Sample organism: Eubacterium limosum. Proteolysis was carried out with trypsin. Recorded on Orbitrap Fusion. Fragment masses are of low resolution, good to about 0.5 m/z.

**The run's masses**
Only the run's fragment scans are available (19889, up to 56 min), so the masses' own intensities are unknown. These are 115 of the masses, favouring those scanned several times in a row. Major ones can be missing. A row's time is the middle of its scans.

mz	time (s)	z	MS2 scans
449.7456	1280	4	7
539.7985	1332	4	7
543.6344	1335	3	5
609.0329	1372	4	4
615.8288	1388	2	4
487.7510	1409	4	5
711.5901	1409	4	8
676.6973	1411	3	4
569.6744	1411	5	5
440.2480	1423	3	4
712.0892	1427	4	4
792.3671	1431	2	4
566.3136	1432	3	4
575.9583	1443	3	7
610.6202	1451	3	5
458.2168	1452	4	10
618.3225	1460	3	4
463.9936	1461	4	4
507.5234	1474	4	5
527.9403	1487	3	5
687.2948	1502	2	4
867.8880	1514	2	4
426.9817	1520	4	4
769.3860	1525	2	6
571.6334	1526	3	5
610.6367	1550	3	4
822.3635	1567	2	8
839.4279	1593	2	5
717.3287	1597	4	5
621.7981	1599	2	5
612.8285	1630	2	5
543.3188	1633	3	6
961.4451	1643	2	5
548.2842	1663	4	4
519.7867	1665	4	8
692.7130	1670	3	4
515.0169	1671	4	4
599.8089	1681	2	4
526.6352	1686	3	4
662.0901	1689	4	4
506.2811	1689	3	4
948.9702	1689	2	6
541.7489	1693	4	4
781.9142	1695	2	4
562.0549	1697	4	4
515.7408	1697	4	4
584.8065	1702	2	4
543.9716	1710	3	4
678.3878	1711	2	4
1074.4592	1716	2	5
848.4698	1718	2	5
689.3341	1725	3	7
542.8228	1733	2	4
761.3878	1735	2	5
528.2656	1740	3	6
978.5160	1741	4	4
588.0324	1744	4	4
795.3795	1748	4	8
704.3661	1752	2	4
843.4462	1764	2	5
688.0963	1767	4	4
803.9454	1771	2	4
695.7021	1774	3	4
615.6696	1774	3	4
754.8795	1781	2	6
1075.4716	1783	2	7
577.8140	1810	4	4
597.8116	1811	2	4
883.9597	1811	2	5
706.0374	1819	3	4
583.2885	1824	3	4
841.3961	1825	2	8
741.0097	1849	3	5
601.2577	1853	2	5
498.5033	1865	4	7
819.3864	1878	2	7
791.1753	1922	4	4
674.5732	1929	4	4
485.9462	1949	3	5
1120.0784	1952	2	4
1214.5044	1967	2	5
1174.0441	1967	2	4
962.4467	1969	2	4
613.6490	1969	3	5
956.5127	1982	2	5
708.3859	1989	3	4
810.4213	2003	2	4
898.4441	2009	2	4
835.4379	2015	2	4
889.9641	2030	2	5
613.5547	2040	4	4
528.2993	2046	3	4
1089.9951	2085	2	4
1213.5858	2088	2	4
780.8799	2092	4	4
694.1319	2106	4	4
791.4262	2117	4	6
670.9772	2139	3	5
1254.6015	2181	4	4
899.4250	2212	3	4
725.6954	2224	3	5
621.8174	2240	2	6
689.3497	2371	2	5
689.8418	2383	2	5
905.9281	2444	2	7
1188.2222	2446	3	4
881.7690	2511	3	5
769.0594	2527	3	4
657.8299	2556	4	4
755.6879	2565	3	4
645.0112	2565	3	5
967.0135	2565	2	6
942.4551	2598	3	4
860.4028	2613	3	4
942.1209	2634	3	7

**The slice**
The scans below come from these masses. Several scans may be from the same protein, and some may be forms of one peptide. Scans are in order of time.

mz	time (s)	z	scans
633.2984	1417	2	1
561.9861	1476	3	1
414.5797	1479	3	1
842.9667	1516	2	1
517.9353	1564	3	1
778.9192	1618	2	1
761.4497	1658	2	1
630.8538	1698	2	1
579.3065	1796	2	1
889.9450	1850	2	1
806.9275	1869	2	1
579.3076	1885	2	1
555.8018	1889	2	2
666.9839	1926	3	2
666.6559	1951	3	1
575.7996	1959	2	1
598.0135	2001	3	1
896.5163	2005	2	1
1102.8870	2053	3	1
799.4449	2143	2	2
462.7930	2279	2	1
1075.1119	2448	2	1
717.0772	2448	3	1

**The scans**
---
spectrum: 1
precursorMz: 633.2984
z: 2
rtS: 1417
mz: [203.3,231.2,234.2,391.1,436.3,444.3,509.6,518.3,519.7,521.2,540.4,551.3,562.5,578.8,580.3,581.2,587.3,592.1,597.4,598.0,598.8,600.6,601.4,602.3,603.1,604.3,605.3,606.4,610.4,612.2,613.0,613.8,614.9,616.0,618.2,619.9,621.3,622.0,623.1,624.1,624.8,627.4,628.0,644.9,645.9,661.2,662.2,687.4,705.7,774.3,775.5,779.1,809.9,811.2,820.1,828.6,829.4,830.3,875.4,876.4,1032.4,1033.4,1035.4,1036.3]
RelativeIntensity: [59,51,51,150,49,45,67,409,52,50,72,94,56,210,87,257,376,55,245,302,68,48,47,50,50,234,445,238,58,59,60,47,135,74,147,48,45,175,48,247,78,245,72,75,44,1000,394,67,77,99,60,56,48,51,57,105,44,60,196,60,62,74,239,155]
Match: MVC[Carbamidomethyl]TLGPASDSK
How sure: 0.99
Not ruled out: none close
From: Pyruvate kinase (B2M23_14070, A0AAC9QVP6)
Assignments:
y2 +SK	234.2
y4 +SD	436.3
y6 +PA	604.3
y7 +G	661.2
y8 +L	774.3
y9 +T	875.4
y10 +C[Carbamidomethyl]	1035.4
y10^2	518.3
b2 +MV	231.2
b3 +C[Carbamidomethyl]	391.1
b5 +TL	605.3
b8 +GPA	830.3
b10 +SD	1032.4
b5-H2O	587.3
parent-H2O^2	624.1
y8 isotope	775.5
y9 isotope	876.4
y10 isotope	1036.3

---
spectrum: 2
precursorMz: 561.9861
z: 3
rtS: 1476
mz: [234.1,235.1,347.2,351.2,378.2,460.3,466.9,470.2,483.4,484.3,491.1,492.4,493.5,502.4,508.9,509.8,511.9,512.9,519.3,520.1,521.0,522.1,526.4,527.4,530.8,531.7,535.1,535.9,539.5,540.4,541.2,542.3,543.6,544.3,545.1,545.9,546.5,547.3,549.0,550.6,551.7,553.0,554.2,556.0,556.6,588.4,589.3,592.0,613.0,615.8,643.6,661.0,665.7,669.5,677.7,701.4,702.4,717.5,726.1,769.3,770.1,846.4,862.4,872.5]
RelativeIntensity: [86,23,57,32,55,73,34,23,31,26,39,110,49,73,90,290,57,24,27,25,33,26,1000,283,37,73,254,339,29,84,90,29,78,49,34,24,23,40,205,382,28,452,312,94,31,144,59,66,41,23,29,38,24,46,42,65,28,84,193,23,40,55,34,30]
Match: KVLENNGGGNIQIISK
How sure: 0.99
Not ruled out: none close
From: Pyruvate kinase (B2M23_14070, A0AAC9QVP6)
Assignments:
y2 +SK	234.1
y3 +I	347.2
y4 +I	460.3
y5 +Q	588.4
y6 +I	701.4
y8 +GN	872.5
y11^2 +NGG	550.6
b4	470.2
b10^2	492.4
b11^2 +I	549.0
b14^2 +QII	726.1
parent-H2O^3	556.0
y5 isotope	589.3
y6 isotope	702.4

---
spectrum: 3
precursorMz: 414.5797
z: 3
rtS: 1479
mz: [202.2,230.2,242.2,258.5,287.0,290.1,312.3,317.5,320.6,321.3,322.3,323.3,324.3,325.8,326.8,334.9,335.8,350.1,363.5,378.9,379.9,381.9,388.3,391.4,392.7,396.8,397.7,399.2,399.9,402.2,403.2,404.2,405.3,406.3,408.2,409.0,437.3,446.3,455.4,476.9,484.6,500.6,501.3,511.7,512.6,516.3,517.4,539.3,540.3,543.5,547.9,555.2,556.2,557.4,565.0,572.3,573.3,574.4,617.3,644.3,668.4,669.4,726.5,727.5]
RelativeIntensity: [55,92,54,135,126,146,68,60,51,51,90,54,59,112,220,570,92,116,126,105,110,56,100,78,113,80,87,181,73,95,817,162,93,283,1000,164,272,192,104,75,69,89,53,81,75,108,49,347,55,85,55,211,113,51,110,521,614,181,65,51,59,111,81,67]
Match: IKVQEAGLIDR
How sure: 0.99
Not ruled out: none close
From: V-type ATP synthase subunit C (B2M23_17660, A0AAC9QWU5)
Assignments:
y2 +DR	290.1
y3 +I	403.2
y4 +L	516.3
y5 +G	573.3
y6 +A	644.3
y10^2	565.0
b2 +IK	242.2
b6	669.4
b6^2	334.9
b7 +G	726.5
b9^2 +LI	476.9
b3-NH3	324.3
y3 isotope	404.2
y4 isotope	517.4
y5 isotope	574.4

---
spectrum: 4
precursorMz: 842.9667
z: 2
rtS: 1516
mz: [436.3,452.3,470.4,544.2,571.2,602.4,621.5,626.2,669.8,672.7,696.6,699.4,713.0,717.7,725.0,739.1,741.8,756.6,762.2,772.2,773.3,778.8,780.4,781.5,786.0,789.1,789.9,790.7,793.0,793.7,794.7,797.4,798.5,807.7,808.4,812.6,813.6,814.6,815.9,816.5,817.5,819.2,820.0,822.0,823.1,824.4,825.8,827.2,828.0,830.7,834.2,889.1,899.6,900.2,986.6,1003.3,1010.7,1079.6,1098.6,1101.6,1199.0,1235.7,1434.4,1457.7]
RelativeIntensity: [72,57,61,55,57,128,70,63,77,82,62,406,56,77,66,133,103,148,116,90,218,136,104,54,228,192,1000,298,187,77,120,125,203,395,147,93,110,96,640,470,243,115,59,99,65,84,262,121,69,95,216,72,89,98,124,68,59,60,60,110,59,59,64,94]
Match: KVLENN[Deamidated]GGGNIQIISK
How sure: 0.98
Not ruled out: none close
From: Pyruvate kinase (B2M23_14070, A0AAC9QVP6)
Assignments:
y7	815.9
y10 +GGG	986.6
y11 +N[Deamidated]	1101.6
y14 +LEN	1457.7
b4	470.4
b6 +NN[Deamidated]	699.4
b7 +G	756.6
b8 +G	813.6
y7-NH3	798.5
b4-H2O	452.3
b11-H2O	1079.6
parent-H2O^2	834.2

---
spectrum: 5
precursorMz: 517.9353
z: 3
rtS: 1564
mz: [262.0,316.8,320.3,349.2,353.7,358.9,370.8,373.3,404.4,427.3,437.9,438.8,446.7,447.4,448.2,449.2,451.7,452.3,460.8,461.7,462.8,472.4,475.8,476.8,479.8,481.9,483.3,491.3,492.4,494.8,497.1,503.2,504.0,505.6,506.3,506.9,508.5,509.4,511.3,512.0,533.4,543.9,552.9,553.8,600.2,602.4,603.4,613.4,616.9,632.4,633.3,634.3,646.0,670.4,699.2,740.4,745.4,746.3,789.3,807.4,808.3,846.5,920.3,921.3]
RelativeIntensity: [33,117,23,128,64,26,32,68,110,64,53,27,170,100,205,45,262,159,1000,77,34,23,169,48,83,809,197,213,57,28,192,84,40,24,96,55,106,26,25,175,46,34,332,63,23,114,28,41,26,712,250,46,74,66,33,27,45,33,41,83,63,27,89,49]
Match: YRPEC[Carbamidomethyl]TILAVSDK
How sure: 0.99
Not ruled out: none close
From: Pyruvate kinase (B2M23_14070, A0AAC9QVP6)
Assignments:
y3 +SDK	349.2
y4 +V	448.2
y6 +LA	632.4
y6^2	316.8
y7 +I	745.4
y7^2	373.3
y8 +T	846.5
y11^2 +PEC[Carbamidomethyl]	616.9
b2 +YR	320.3
b6	807.4
b6^2	404.4
b7 +I	920.3
b7^2	460.8
b9^2 +LA	552.9
b10^2 +V	602.4
b11^2 +S	646.0
b6-H2O	789.3
b7-H2O^2	451.7
b8-H2O^2	508.5
parent-H2O^3	512.0
y4 isotope	449.2
y6 isotope	633.3
b7 isotope	921.3

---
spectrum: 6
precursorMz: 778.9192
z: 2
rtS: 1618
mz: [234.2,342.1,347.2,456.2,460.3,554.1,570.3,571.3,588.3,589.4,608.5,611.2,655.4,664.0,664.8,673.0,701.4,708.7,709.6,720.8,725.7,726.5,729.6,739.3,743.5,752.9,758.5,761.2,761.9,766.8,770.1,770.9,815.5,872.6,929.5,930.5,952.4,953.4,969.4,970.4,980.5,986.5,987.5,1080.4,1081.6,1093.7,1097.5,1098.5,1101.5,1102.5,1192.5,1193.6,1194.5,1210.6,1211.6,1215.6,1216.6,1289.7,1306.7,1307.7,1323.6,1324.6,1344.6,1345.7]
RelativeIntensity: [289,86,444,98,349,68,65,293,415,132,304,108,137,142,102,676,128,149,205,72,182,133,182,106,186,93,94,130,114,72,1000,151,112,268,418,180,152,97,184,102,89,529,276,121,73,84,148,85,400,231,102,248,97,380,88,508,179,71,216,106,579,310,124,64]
Relative to scan 4, this peptide measures about 128.09 Da lighter. Recurring here: that scan's y7, y10 and y11. Moved by the same mass: scan 4's b4 to 342.1 (b3 here).
Match: VLENN[Deamidated]GGGNIQIISK
How sure: 0.98
Not ruled out: none close
From: Pyruvate kinase (B2M23_14070, A0AAC9QVP6)
Assignments:
y2 +SK	234.2
y3 +I	347.2
y4 +I	460.3
y5 +Q	588.3
y6 +I	701.4
y7 +N	815.5
y8 +G	872.6
y9 +G	929.5
y10 +G	986.5
y11 +N[Deamidated]	1101.5
y12 +N	1215.6
y12^2	608.5
y13 +E	1344.6
y13^2	673.0
y14^2 +L	729.6
b3 +VLE	342.1
b4 +N	456.2
b10	969.4
b11 +Q	1097.5
b12 +I	1210.6
b13 +I	1323.6
y5-H2O	570.3
b5-NH3	554.1
b6-NH3	611.2
b10-NH3	952.4
b11-NH3	1080.4
b12-H2O	1192.5
b12-NH3	1193.6
b13-NH3	1306.7
b5 or y5-NH3	571.3
parent-H2O^2	770.1
y5 isotope	589.4
y9 isotope	930.5
b10-NH3 isotope	953.4
b10 isotope	970.4
y10 isotope	987.5
b11-NH3 isotope	1081.6
b11 isotope	1098.5
y11 isotope	1102.5
b12-NH3 isotope	1194.5
b12 isotope	1211.6
y12 isotope	1216.6
b13-NH3 isotope	1307.7
b13 isotope	1324.6
y13 isotope	1345.7

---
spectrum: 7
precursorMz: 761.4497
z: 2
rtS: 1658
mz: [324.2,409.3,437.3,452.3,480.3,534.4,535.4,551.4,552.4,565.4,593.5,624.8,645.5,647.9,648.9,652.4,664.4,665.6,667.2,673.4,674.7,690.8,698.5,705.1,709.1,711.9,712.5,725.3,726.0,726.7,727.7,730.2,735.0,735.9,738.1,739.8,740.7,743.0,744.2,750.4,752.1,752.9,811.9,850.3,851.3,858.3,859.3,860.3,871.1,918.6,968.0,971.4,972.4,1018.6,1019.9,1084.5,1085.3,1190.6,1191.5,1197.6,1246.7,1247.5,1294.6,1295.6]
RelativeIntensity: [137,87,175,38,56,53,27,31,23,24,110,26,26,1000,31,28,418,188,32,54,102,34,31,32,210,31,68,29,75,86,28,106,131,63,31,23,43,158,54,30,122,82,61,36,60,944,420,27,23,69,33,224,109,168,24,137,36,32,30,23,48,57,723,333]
Match: VKPLLIPGGEIEEK
How sure: 0.99
Not ruled out: none close
From: V-type ATP synthase subunit C (B2M23_17660, A0AAC9QWU5)
Assignments:
y8	858.3
y9 +I	971.4
y10 +L	1084.5
y11 +L	1197.6
y12 +P	1294.6
y12^2	647.9
y13^2 +K	711.9
b5	551.4
b6 +I	664.4
b12	1246.7
y7-NH3	744.2
b5-NH3	534.4
b6 isotope	665.6
y8 isotope	859.3
y9 isotope	972.4
y10 isotope	1085.3
y12 isotope	1295.6

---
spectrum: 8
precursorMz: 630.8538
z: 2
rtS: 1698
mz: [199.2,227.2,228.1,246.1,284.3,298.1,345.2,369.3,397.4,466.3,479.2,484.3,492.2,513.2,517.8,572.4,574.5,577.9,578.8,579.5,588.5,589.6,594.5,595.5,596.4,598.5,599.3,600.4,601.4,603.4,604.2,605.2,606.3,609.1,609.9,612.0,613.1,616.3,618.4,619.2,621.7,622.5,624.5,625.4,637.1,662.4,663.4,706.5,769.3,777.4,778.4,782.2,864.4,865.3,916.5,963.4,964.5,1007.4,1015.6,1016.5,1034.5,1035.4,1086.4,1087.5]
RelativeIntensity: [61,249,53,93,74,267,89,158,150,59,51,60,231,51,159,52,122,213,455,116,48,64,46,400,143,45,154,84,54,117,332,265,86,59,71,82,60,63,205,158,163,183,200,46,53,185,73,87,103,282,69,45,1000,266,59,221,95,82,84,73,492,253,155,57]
Match: ILAVSDGIM[Oxidation]VAR
How sure: 0.99
Not ruled out: none close
From: Pyruvate kinase (B2M23_14070, A0AAC9QVP6)
Assignments:
y2 +AR	246.1
y3 +V	345.2
y4 +M[Oxidation]	492.2
y6 +GI	662.4
y7 +D	777.4
y8 +S	864.4
y9 +V	963.4
y10 +A	1034.5
y10^2	517.8
y11^2 +L	574.5
b2 +IL	227.2
b3 +A	298.1
b4 +V	397.4
b5 +S	484.3
b6 +D	599.3
b9 +GIM[Oxidation]	916.5
b10 +V	1015.6
b11 +A	1086.4
b5-H2O	466.3
a2	199.2
a4	369.3
parent-H2O^2	621.7
y6 isotope	663.4
y7 isotope	778.4
y8 isotope	865.3
y9 isotope	964.5
y10 isotope	1035.4
b11 isotope	1087.5

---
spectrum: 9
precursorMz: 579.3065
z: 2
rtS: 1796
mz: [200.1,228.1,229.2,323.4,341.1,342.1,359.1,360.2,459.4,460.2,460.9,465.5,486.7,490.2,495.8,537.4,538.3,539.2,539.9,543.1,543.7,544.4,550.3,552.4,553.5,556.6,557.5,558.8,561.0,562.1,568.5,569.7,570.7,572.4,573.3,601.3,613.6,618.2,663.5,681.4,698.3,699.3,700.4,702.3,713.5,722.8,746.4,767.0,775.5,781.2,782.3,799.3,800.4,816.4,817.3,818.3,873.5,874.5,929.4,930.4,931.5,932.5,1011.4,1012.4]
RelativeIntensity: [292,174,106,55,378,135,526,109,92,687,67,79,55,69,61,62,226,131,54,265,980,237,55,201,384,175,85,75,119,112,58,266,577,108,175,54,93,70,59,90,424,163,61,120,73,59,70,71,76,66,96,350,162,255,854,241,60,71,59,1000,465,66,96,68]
Match: NLIN[Deamidated]EITPDK
How sure: 0.98
Not ruled out: none close
From: V-type ATP synthase subunit C (B2M23_17660, A0AAC9QWU5)
Assignments:
y3 +PDK	359.1
y4 +T	460.2
y5 +I	573.3
y6 +E	702.3
y7 +N[Deamidated]	817.3
y8 +I	930.4
b2 +NL	228.1
b3 +I	341.1
b6 +N[Deamidated]EI	698.3
b7 +T	799.3
b9 +PD	1011.4
b7-NH3	782.3
a2	200.1
y3 isotope	360.2
b6 isotope	699.3
y7 isotope	818.3
y8 isotope	931.5
b9 isotope	1012.4

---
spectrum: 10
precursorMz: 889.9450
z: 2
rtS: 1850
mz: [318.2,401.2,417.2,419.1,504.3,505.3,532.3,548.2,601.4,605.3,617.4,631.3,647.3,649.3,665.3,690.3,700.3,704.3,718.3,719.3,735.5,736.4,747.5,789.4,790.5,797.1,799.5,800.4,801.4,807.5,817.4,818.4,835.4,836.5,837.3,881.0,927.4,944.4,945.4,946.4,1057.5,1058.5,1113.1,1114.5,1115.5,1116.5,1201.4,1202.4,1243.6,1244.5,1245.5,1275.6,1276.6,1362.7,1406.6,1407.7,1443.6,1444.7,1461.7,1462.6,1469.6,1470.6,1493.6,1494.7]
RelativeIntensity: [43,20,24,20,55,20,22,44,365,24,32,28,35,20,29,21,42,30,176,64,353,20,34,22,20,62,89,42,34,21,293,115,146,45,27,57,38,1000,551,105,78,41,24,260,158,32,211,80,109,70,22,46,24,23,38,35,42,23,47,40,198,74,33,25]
Match: VSVSYEGLPDDLSVGNK
How sure: 0.99
Not ruled out: none close
From: Pyruvate kinase (B2M23_14070, A0AAC9QVP6)
Assignments:
y3 +GNK	318.2
y4 +V	417.2
y5 +S	504.3
y6 +L	617.4
y9 +PDD	944.4
y10 +L	1057.5
y11 +G	1114.5
y12 +E	1243.6
y13 +Y	1406.6
y14 +S	1493.6
y14^2	747.5
y15^2 +V	797.1
b6	665.3
b8 +GL	835.4
b12	1275.6
b13 +S	1362.7
b14 +V	1461.7
y9-NH3	927.4
b6-H2O	647.3
b7-H2O	704.3
b8-H2O	817.4
b14-H2O	1443.6
parent-H2O^2	881.0
y5 isotope	505.3
b8-H2O isotope	818.4
b8 isotope	836.5
y9 isotope	945.4
y10 isotope	1058.5
y11 isotope	1115.5
y12 isotope	1244.5
b12 isotope	1276.6
y13 isotope	1407.7
b14-H2O isotope	1444.7
b14 isotope	1462.6
y14 isotope	1494.7

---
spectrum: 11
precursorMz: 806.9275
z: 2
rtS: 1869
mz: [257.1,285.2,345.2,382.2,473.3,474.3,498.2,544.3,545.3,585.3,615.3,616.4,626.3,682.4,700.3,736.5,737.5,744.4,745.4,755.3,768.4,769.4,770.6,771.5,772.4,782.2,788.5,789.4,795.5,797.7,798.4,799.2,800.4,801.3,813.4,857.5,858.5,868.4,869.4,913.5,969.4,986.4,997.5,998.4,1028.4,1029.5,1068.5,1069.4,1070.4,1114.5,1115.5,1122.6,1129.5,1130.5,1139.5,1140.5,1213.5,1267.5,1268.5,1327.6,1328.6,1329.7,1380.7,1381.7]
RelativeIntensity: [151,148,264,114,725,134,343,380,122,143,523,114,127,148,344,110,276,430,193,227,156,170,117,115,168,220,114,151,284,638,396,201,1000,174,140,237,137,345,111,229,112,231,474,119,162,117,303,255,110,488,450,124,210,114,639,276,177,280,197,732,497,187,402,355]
Match: ALLDATDIPN[Deamidated]EQLAK
How sure: 0.50
Not ruled out: ALLDATDIPNEQ[Deamidated]LAK [0.25]
Same sequence; the site is what is uncertain.
From: V-type ATP synthase subunit C (B2M23_17660, A0AAC9QWU5), if the peptide is right
Assignments for the leading candidate:
y7	800.4
y8 +I	913.5
y9 +D	1028.4
y10 +T	1129.5
b6	585.3
b7 +D	700.3
b8 +I	813.4
b7-H2O	682.4
b8-H2O	795.5
parent-H2O^2	797.7
y7 isotope	801.3
y9 isotope	1029.5
y10 isotope	1130.5

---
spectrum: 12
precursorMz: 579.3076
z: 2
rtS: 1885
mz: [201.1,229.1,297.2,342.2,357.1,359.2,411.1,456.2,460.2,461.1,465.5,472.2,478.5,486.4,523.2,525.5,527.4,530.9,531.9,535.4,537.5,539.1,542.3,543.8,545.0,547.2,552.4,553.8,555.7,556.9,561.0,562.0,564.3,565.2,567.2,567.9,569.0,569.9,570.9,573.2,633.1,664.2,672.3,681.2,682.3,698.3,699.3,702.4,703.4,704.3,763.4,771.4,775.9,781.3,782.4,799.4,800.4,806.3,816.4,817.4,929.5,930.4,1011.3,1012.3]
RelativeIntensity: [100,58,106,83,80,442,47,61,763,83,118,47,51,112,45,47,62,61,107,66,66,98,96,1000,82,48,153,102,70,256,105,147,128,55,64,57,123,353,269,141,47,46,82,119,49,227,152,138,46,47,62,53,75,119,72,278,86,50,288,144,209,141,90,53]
The same precursor as scan 9. A modification may sit on another residue here, which would move the fragments between the two sites. Recurring here: that scan's b6, b7, b9, y3, y4, y5 and y6.
Match: N[Deamidated]LINEITPDK
How sure: 0.90
Not ruled out: NLIN[Deamidated]EITPDK [0.10]
Same sequence; the site is what is uncertain.
From: V-type ATP synthase subunit C (B2M23_17660, A0AAC9QWU5)
Assignments for the leading candidate:
y3 +PDK	359.2
y4 +T	460.2
y5 +I	573.2
y6 +E	702.4
y7 +N	816.4
y8 +I	929.5
y8^2	465.5
b2 +N[Deamidated]L	229.1
b3 +I	342.2
b4 +N	456.2
b6 +EI	698.3
b7 +T	799.4
b9 +PD	1011.3
b5-H2O	567.2
b7-H2O	781.3
a2	201.1
a7	771.4
parent-H2O^2	569.9
y4 isotope	461.1
y6 isotope	703.4
b7 isotope	800.4
y7 isotope	817.4
y8 isotope	930.4
b9 isotope	1012.3

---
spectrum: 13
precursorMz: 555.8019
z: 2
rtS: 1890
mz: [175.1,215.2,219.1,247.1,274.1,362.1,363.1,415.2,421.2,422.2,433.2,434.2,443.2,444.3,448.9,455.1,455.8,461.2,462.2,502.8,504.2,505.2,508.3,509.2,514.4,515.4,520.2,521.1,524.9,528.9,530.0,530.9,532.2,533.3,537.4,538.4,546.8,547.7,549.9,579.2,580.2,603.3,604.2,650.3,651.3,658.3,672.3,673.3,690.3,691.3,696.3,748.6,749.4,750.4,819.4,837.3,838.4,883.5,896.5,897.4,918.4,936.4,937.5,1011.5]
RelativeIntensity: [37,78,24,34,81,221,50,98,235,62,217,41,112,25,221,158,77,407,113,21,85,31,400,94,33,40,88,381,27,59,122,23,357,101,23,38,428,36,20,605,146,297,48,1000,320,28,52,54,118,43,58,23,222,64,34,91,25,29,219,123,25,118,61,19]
Match: VDFVAASFVR
How sure: 0.99
Not ruled out: none close
From: Pyruvate kinase (B2M23_14070, A0AAC9QVP6)
Assignments:
y1 +R	175.1
y2 +V	274.1
y3 +F	421.2
y4 +S	508.3
y5 +A	579.2
y6 +A	650.3
y7 +V	749.4
y8 +F	896.5
y8^2	448.9
y9 +D	1011.5
b2 +VD	215.2
b3 +F	362.1
b4 +V	461.2
b5 +A	532.2
b6 +A	603.3
b7 +S	690.3
b8 +F	837.3
b9 +V	936.4
b4-H2O	443.2
b7-H2O	672.3
b8-H2O	819.4
b9-H2O	918.4
a4	433.2
a5	504.2
parent-H2O^2	546.8
b3 isotope	363.1
y3 isotope	422.2
b4-H2O isotope	444.3
b4 isotope	462.2
y4 isotope	509.2
b5 isotope	533.3
y5 isotope	580.2
b6 isotope	604.2
y6 isotope	651.3
b7 isotope	691.3
y7 isotope	750.4
b8 isotope	838.4
y8 isotope	897.4
b9 isotope	937.5

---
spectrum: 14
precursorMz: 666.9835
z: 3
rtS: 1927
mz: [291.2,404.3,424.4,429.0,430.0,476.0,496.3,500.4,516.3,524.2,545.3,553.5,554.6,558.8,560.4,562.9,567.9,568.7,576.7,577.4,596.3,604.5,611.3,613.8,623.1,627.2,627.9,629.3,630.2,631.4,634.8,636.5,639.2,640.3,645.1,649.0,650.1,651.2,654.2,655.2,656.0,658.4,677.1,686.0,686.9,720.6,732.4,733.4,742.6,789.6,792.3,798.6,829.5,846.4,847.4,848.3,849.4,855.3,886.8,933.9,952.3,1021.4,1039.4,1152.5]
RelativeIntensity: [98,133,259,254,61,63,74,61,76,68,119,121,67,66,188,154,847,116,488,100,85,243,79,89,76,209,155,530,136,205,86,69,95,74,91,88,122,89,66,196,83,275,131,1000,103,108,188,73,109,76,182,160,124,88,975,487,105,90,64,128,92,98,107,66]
Match: IDGTEIYC[Carbamidomethyl]SIDN[Deamidated]GGVLGSK
How sure: 0.98
Not ruled out: none close
From: Pyruvate kinase (B2M23_14070, A0AAC9QVP6)
Assignments:
y3 +GSK	291.2
y4 +L	404.3
y6 +GV	560.4
y8 +N[Deamidated]G	732.4
y9 +D	847.4
y9^2	424.4
y11^2 +SI	524.2
y12^2 +C[Carbamidomethyl]	604.5
y13^2 +Y	686.0
y14^2 +I	742.6
b5	516.3
b6 +I	629.3
b7 +Y	792.3
b8 +C[Carbamidomethyl]	952.3
b9 +S	1039.4
b10 +I	1152.5
b10^2	576.7
b13^2 +DN[Deamidated]G	720.6
b6-H2O	611.3
b10-H2O^2	567.9
b6 isotope	630.2
y9 isotope	848.3

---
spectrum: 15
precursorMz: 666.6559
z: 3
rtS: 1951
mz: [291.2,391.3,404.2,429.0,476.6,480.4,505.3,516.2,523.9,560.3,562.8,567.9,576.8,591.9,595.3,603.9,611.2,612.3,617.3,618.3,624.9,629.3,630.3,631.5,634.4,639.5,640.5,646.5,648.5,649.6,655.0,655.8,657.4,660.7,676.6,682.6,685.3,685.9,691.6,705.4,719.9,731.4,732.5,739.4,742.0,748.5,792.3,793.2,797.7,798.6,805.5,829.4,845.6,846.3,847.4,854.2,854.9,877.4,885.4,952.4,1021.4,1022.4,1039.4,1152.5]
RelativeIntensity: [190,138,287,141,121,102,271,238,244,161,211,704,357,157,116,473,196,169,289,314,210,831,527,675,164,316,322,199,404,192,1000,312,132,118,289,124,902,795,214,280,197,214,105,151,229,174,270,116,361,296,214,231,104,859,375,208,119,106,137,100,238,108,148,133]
Compared with scan 14, the neutral mass is about 0.98 Da lighter. Shared peaks include that scan's b8, b9, b10, b10^2, y3, y4, y6 and y11^2.
Match: IDGTEIYC[Carbamidomethyl]SIDNGGVLGSK
How sure: 0.99
Not ruled out: none close
From: Pyruvate kinase (B2M23_14070, A0AAC9QVP6)
Assignments:
y3 +GSK	291.2
y4 +L	404.2
y6 +GV	560.3
y7 +G	617.3
y8 +N	731.4
y9 +D	846.3
y10^2 +I	480.4
y11^2 +S	523.9
y12^2 +C[Carbamidomethyl]	603.9
y13^2 +Y	685.3
y14^2 +I	742.0
y17^2 +GTE	885.4
b5	516.2
b6 +I	629.3
b7 +Y	792.3
b8 +C[Carbamidomethyl]	952.4
b9 +S	1039.4
b10 +I	1152.5
b10^2	576.8
b11^2 +D	634.4
b12^2 +N	691.6
b13^2 +G	719.9
b14^2 +G	748.5
b15^2 +V	797.7
b16^2 +L	854.9
y9-NH3	829.4
b9-H2O	1021.4
b10-H2O^2	567.9
b14-H2O^2	739.4
parent-H2O^3	660.7
y8 isotope	732.5
b7 isotope	793.2
y9 isotope	847.4
b9-H2O isotope	1022.4

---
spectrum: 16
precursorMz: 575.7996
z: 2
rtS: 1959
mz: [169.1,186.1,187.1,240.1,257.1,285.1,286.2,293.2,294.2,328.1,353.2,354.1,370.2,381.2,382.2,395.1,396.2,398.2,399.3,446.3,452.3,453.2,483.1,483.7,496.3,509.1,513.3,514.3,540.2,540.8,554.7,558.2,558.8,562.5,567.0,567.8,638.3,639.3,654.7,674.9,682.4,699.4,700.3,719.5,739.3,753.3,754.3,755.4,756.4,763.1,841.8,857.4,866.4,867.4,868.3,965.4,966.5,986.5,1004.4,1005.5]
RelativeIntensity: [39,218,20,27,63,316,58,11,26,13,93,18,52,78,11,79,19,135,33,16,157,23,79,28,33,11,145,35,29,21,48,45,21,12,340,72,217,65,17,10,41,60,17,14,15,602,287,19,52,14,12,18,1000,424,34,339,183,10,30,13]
Match: ANVLDWGTFK
How sure: 0.99
Not ruled out: none close
From: V-type ATP synthase subunit C (B2M23_17660, A0AAC9QWU5)
Assignments:
y2 +FK	294.2
y3 +T	395.1
y4 +G	452.3
y5 +W	638.3
y6 +D	753.3
y7 +L	866.4
y8 +V	965.4
y9^2 +N	540.2
b2 +AN	186.1
b3 +V	285.1
b4 +L	398.2
b5 +D	513.3
b6 +W	699.4
b7 +G	756.4
b8 +T	857.4
b9 +F	1004.4
b2-NH3	169.1
b4-NH3	381.2
b5-NH3	496.3
b6-NH3	682.4
a3	257.1
a4	370.2
parent-H2O^2	567.0
b4-NH3 isotope	382.2
y3 isotope	396.2
b4 isotope	399.3
y4 isotope	453.2
b5 isotope	514.3
y5 isotope	639.3
b6 isotope	700.3
y6 isotope	754.3
y7 isotope	867.4
y8 isotope	966.5
b9 isotope	1005.5

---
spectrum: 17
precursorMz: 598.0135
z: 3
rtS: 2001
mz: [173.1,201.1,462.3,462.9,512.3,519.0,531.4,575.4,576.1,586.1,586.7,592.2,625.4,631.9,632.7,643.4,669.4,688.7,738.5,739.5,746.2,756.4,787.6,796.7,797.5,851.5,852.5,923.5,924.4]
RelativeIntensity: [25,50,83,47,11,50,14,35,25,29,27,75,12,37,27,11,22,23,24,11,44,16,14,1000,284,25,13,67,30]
Match: TVTDLLLIPTDVHNIK
How sure: 0.90
Not ruled out: none close
From: V-type ATP synthase subunit C (B2M23_17660, A0AAC9QWU5)
Assignments:
y8	923.5
y8^2	462.3
y9^2 +I	519.0
y10^2 +L	575.4
y11^2 +L	631.9
y12^2 +L	688.7
y13^2 +D	746.2
y14^2 +T	796.7
b2 +TV	201.1
b6	643.4
b7 +L	756.4
b7-H2O	738.5
b8-H2O	851.5
a2	173.1
b7-H2O isotope	739.5
b8-H2O isotope	852.5
y8 isotope	924.4

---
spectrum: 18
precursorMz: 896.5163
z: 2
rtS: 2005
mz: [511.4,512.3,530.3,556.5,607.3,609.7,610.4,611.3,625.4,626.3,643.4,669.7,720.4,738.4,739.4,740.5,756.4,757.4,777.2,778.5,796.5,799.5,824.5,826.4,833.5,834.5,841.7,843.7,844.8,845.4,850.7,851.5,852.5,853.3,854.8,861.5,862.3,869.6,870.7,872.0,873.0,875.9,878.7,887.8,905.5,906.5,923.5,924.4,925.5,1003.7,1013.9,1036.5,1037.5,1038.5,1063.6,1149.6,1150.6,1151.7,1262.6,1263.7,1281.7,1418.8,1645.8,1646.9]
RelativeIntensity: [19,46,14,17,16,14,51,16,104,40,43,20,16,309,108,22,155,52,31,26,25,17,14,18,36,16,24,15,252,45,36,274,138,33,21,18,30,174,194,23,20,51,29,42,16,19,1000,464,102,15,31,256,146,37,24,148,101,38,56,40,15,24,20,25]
Same neutral mass as scan 17, in a different charge state and at about the same time. Shared peaks include scan 17's b6, b7, y8 and y14^2.
Match: TVTDLLLIPTDVHNIK
How sure: 0.99
Not ruled out: none close
From: V-type ATP synthase subunit C (B2M23_17660, A0AAC9QWU5)
Assignments:
y5	610.4
y7 +TD	826.4
y8 +P	923.5
y9 +I	1036.5
y10 +L	1149.6
y11 +L	1262.6
y14^2 +TDL	796.5
b6	643.4
b7 +L	756.4
b8 +I	869.6
b12	1281.7
b13 +H	1418.8
b15 +NI	1645.8
b5-H2O	512.3
b6-H2O	625.4
b7-H2O	738.4
b8-H2O	851.5
y5 isotope	611.3
b6-H2O isotope	626.3
b7-H2O isotope	739.4
b7 isotope	757.4
b8-H2O isotope	852.5
y8 isotope	924.4
y9 isotope	1037.5
y10 isotope	1150.6
b15 isotope	1646.9

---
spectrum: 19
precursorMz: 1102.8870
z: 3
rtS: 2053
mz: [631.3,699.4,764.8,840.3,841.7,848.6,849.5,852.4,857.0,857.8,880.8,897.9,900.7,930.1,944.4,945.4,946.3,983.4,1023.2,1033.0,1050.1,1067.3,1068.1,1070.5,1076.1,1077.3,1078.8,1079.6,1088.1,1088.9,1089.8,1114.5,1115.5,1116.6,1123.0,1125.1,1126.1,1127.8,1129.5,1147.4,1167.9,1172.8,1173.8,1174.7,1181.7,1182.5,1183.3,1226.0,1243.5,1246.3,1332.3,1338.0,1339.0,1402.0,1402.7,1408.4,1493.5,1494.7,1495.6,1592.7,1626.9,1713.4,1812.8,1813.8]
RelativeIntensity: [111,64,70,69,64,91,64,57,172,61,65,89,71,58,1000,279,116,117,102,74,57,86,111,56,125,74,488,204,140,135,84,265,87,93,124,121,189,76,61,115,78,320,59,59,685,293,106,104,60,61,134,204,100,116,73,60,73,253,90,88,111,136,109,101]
Match: IVLTSEQIEGDADRVSVSYEGLPDDLSVGNK as its M+1 isotope
How sure: 0.90
Not ruled out: none close
From: Pyruvate kinase (B2M23_14070, A0AAC9QVP6)
Assignments:
y9	944.4
y11 +GL	1114.5
y12 +E	1243.5
y14 +SY	1493.5
y15 +V	1592.7
y16^2 +S	840.3
y22^2	1147.4
y25^2 +QIE	1332.3
b10	1070.5
b15	1626.9
b17 +SV	1812.8
b21^2	1125.1
b22^2 +L	1181.7
b26^2	1402.0
b28^2 +SV	1494.7
y17-H2O^2	880.8
b16-H2O^2	848.6
b17-H2O^2	897.9
b19-H2O^2	1023.2
b22-H2O^2	1172.8
y9 isotope	945.4
y11 isotope	1115.5
b17 isotope	1813.8

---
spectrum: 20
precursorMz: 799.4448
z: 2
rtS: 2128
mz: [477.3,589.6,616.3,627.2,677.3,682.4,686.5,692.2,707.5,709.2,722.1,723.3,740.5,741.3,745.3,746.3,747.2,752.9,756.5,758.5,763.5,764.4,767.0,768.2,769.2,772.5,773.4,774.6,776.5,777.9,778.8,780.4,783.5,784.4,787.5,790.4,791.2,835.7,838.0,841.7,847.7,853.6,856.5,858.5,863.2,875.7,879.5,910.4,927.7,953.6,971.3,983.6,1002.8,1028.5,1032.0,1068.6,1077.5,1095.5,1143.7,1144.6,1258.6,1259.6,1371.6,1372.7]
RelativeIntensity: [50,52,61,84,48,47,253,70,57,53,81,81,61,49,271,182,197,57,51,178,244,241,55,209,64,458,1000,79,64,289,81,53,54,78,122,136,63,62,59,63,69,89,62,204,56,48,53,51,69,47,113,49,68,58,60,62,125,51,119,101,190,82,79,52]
Match: ILIDDGLIELNVDR
How sure: 0.99
Not ruled out: none close
From: Pyruvate kinase (B2M23_14070, A0AAC9QVP6)
Assignments:
y5	616.3
y6 +E	745.3
y7 +I	858.5
y8 +L	971.3
y9 +G	1028.5
y10 +D	1143.7
y11 +D	1258.6
y12 +I	1371.6
y12^2	686.5
b6	627.2
b7 +L	740.5
b8 +I	853.6
b10 +EL	1095.5
y8-H2O	953.6
b10-H2O	1077.5
parent-H2O^2	790.4
y10 isotope	1144.6
y11 isotope	1259.6
y12 isotope	1372.7

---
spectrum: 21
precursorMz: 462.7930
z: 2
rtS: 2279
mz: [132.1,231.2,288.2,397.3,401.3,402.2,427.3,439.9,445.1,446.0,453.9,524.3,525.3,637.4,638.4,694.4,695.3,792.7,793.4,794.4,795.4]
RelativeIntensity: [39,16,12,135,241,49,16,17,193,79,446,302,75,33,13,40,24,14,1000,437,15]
Match: IPLAELGVI
How sure: 0.99
Not ruled out: none close
From: V-type ATP synthase subunit C (B2M23_17660, A0AAC9QWU5)
Assignments:
y1 +I	132.1
y2 +V	231.2
y3 +G	288.2
y4 +L	401.3
b5	524.3
b6 +L	637.4
b7 +G	694.4
b8 +V	793.4
y8-H2O^2 or b8^2	397.3
parent-H2O^2	453.9
y4 isotope	402.2
b5 isotope	525.3
b6 isotope	638.4
b8 isotope	794.4

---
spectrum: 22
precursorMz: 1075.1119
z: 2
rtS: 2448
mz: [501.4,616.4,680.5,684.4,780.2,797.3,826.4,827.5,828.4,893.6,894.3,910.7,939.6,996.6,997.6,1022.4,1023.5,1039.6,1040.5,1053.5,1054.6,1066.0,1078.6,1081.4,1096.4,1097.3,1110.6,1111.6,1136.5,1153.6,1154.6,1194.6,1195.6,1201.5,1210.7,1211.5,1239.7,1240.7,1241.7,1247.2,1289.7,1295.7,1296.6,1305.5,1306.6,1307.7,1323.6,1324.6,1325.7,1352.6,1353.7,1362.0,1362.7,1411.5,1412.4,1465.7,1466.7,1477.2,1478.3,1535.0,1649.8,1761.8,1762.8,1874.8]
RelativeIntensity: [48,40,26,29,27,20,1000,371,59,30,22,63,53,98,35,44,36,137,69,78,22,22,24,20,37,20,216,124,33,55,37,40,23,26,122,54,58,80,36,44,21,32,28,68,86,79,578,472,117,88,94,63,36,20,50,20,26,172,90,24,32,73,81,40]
Match: VEVENLLLEGGGIPLDILQK
How sure: 0.99
Not ruled out: none close
From: V-type ATP synthase subunit C (B2M23_17660, A0AAC9QWU5)
Assignments:
y4	501.4
y5 +D	616.4
y7 +PL	826.4
y8 +I	939.6
y9 +G	996.6
y10 +G	1053.5
y11 +G	1110.6
y12 +E	1239.7
y13 +L	1352.6
y14 +L	1465.7
b6	684.4
b7 +L	797.3
b9 +LE	1039.6
b10 +G	1096.4
b11 +G	1153.6
b12 +G	1210.7
b13 +I	1323.6
b17	1761.8
b18 +L	1874.8
b7-NH3	780.2
b8-NH3	893.6
b9-NH3	1022.4
b10-H2O	1078.6
b11-NH3	1136.5
b13-H2O	1305.5
b13-NH3	1306.6
a13	1295.7
parent-H2O^2	1066.0
y7 isotope	827.5
y9 isotope	997.6
b9-NH3 isotope	1023.5
b9 isotope	1040.5
y10 isotope	1054.6
b10 isotope	1097.3
y11 isotope	1111.6
b11 isotope	1154.6
b12 isotope	1211.5
b13-NH3 isotope	1307.7
b13 isotope	1324.6
b17 isotope	1762.8

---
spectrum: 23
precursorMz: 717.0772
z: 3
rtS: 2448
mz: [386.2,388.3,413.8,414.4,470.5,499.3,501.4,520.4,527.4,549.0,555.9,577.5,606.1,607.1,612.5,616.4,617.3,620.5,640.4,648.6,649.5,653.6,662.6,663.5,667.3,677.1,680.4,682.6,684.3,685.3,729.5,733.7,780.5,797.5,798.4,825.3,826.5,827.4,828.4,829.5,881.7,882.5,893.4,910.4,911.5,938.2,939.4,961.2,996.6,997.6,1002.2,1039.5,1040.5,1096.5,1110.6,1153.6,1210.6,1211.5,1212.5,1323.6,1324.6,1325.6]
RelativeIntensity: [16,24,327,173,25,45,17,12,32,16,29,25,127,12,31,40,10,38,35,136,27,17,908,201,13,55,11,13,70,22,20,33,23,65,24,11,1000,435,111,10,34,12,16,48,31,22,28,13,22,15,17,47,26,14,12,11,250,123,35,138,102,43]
Same neutral mass as scan 22, at another charge and at about the same time. Recurring here: scan 22's b10, b11, b12, b13, y5, y7, y9 and y11.
Match: VEVENLLLEGGGIPLDILQK
How sure: 0.99
Not ruled out: none close
From: V-type ATP synthase subunit C (B2M23_17660, A0AAC9QWU5)
Assignments:
y3 +LQK	388.3
y5 +DI	616.4
y6 +L	729.5
y7 +P	826.5
y7^2	413.8
y8^2 +I	470.5
y9 +G	996.6
y10^2 +G	527.4
y11 +G	1110.6
y11^2	555.9
y12^2 +E	620.5
y13^2 +L	677.1
y14^2 +L	733.7
b6	684.3
b7 +L	797.5
b8 +L	910.4
b9 +E	1039.5
b10 +G	1096.5
b11 +G	1153.6
b11^2	577.5
b12 +G	1210.6
b12^2	606.1
b13 +I	1323.6
b13^2	662.6
b17^2	881.7
b18^2 +L	938.2
b7-NH3	780.5
y5 isotope	617.3
b6 isotope	685.3
b7 isotope	798.4
y7 isotope	827.4
y9 isotope	997.6
b9 isotope	1040.5
b12 isotope	1211.5
b13 isotope	1324.6

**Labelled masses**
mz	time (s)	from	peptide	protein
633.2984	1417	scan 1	MVC[Carbamidomethyl]TLGPASDSK	Pyruvate kinase (A0AAC9QVP6)
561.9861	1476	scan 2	KVLENNGGGNIQIISK	Pyruvate kinase (A0AAC9QVP6)
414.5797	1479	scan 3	IKVQEAGLIDR	V-type ATP synthase subunit C (A0AAC9QWU5)
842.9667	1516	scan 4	KVLENN[Deamidated]GGGNIQIISK	Pyruvate kinase (A0AAC9QVP6)
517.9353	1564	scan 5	YRPEC[Carbamidomethyl]TILAVSDK	Pyruvate kinase (A0AAC9QVP6)
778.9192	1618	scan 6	VLENN[Deamidated]GGGNIQIISK	Pyruvate kinase (A0AAC9QVP6)
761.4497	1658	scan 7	VKPLLIPGGEIEEK	V-type ATP synthase subunit C (A0AAC9QWU5)
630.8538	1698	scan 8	ILAVSDGIM[Oxidation]VAR	Pyruvate kinase (A0AAC9QVP6)
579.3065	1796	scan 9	NLIN[Deamidated]EITPDK	V-type ATP synthase subunit C (A0AAC9QWU5)
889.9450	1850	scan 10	VSVSYEGLPDDLSVGNK	Pyruvate kinase (A0AAC9QVP6)
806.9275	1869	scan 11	ALLDATDIPN[Deamidated]EQLAK (uncertain)	V-type ATP synthase subunit C (A0AAC9QWU5), if the peptide is right
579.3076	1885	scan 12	N[Deamidated]LINEITPDK (site uncertain)	V-type ATP synthase subunit C (A0AAC9QWU5)
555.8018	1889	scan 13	VDFVAASFVR	Pyruvate kinase (A0AAC9QVP6)
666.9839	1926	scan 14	IDGTEIYC[Carbamidomethyl]SIDN[Deamidated]GGVLGSK	Pyruvate kinase (A0AAC9QVP6)
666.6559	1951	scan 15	IDGTEIYC[Carbamidomethyl]SIDNGGVLGSK	Pyruvate kinase (A0AAC9QVP6)
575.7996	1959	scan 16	ANVLDWGTFK	V-type ATP synthase subunit C (A0AAC9QWU5)
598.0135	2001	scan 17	TVTDLLLIPTDVHNIK	V-type ATP synthase subunit C (A0AAC9QWU5)
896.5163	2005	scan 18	TVTDLLLIPTDVHNIK	V-type ATP synthase subunit C (A0AAC9QWU5)
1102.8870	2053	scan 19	IVLTSEQIEGDADRVSVSYEGLPDDLSVGNK as its M+1 isotope	Pyruvate kinase (A0AAC9QVP6)
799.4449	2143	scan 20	ILIDDGLIELNVDR	Pyruvate kinase (A0AAC9QVP6)
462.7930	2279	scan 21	IPLAELGVI	V-type ATP synthase subunit C (A0AAC9QWU5)
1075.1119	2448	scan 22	VEVENLLLEGGGIPLDILQK	V-type ATP synthase subunit C (A0AAC9QWU5)
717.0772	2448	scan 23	VEVENLLLEGGGIPLDILQK	V-type ATP synthase subunit C (A0AAC9QWU5)

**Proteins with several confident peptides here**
- Scans 1, 2, 4, 5, 6, 8, 10, 13, 14, 15, 19 and 20: 10 peptides of Pyruvate kinase (B2M23_14070, A0AAC9QVP6). These scans cover residues 6-17, 90-153, 184-193, 203-218, 231-242 and 388-400 of its 580 residues.
- Scans 3, 7, 9, 12, 16, 17, 18, 21, 22 and 23: 7 peptides of V-type ATP synthase subunit C (B2M23_17660, A0AAC9QWU5). These scans cover residues 13-23, 69-94, 104-123, 198-221 and 315-323 of its 323 residues. Scan 11 may belong here too.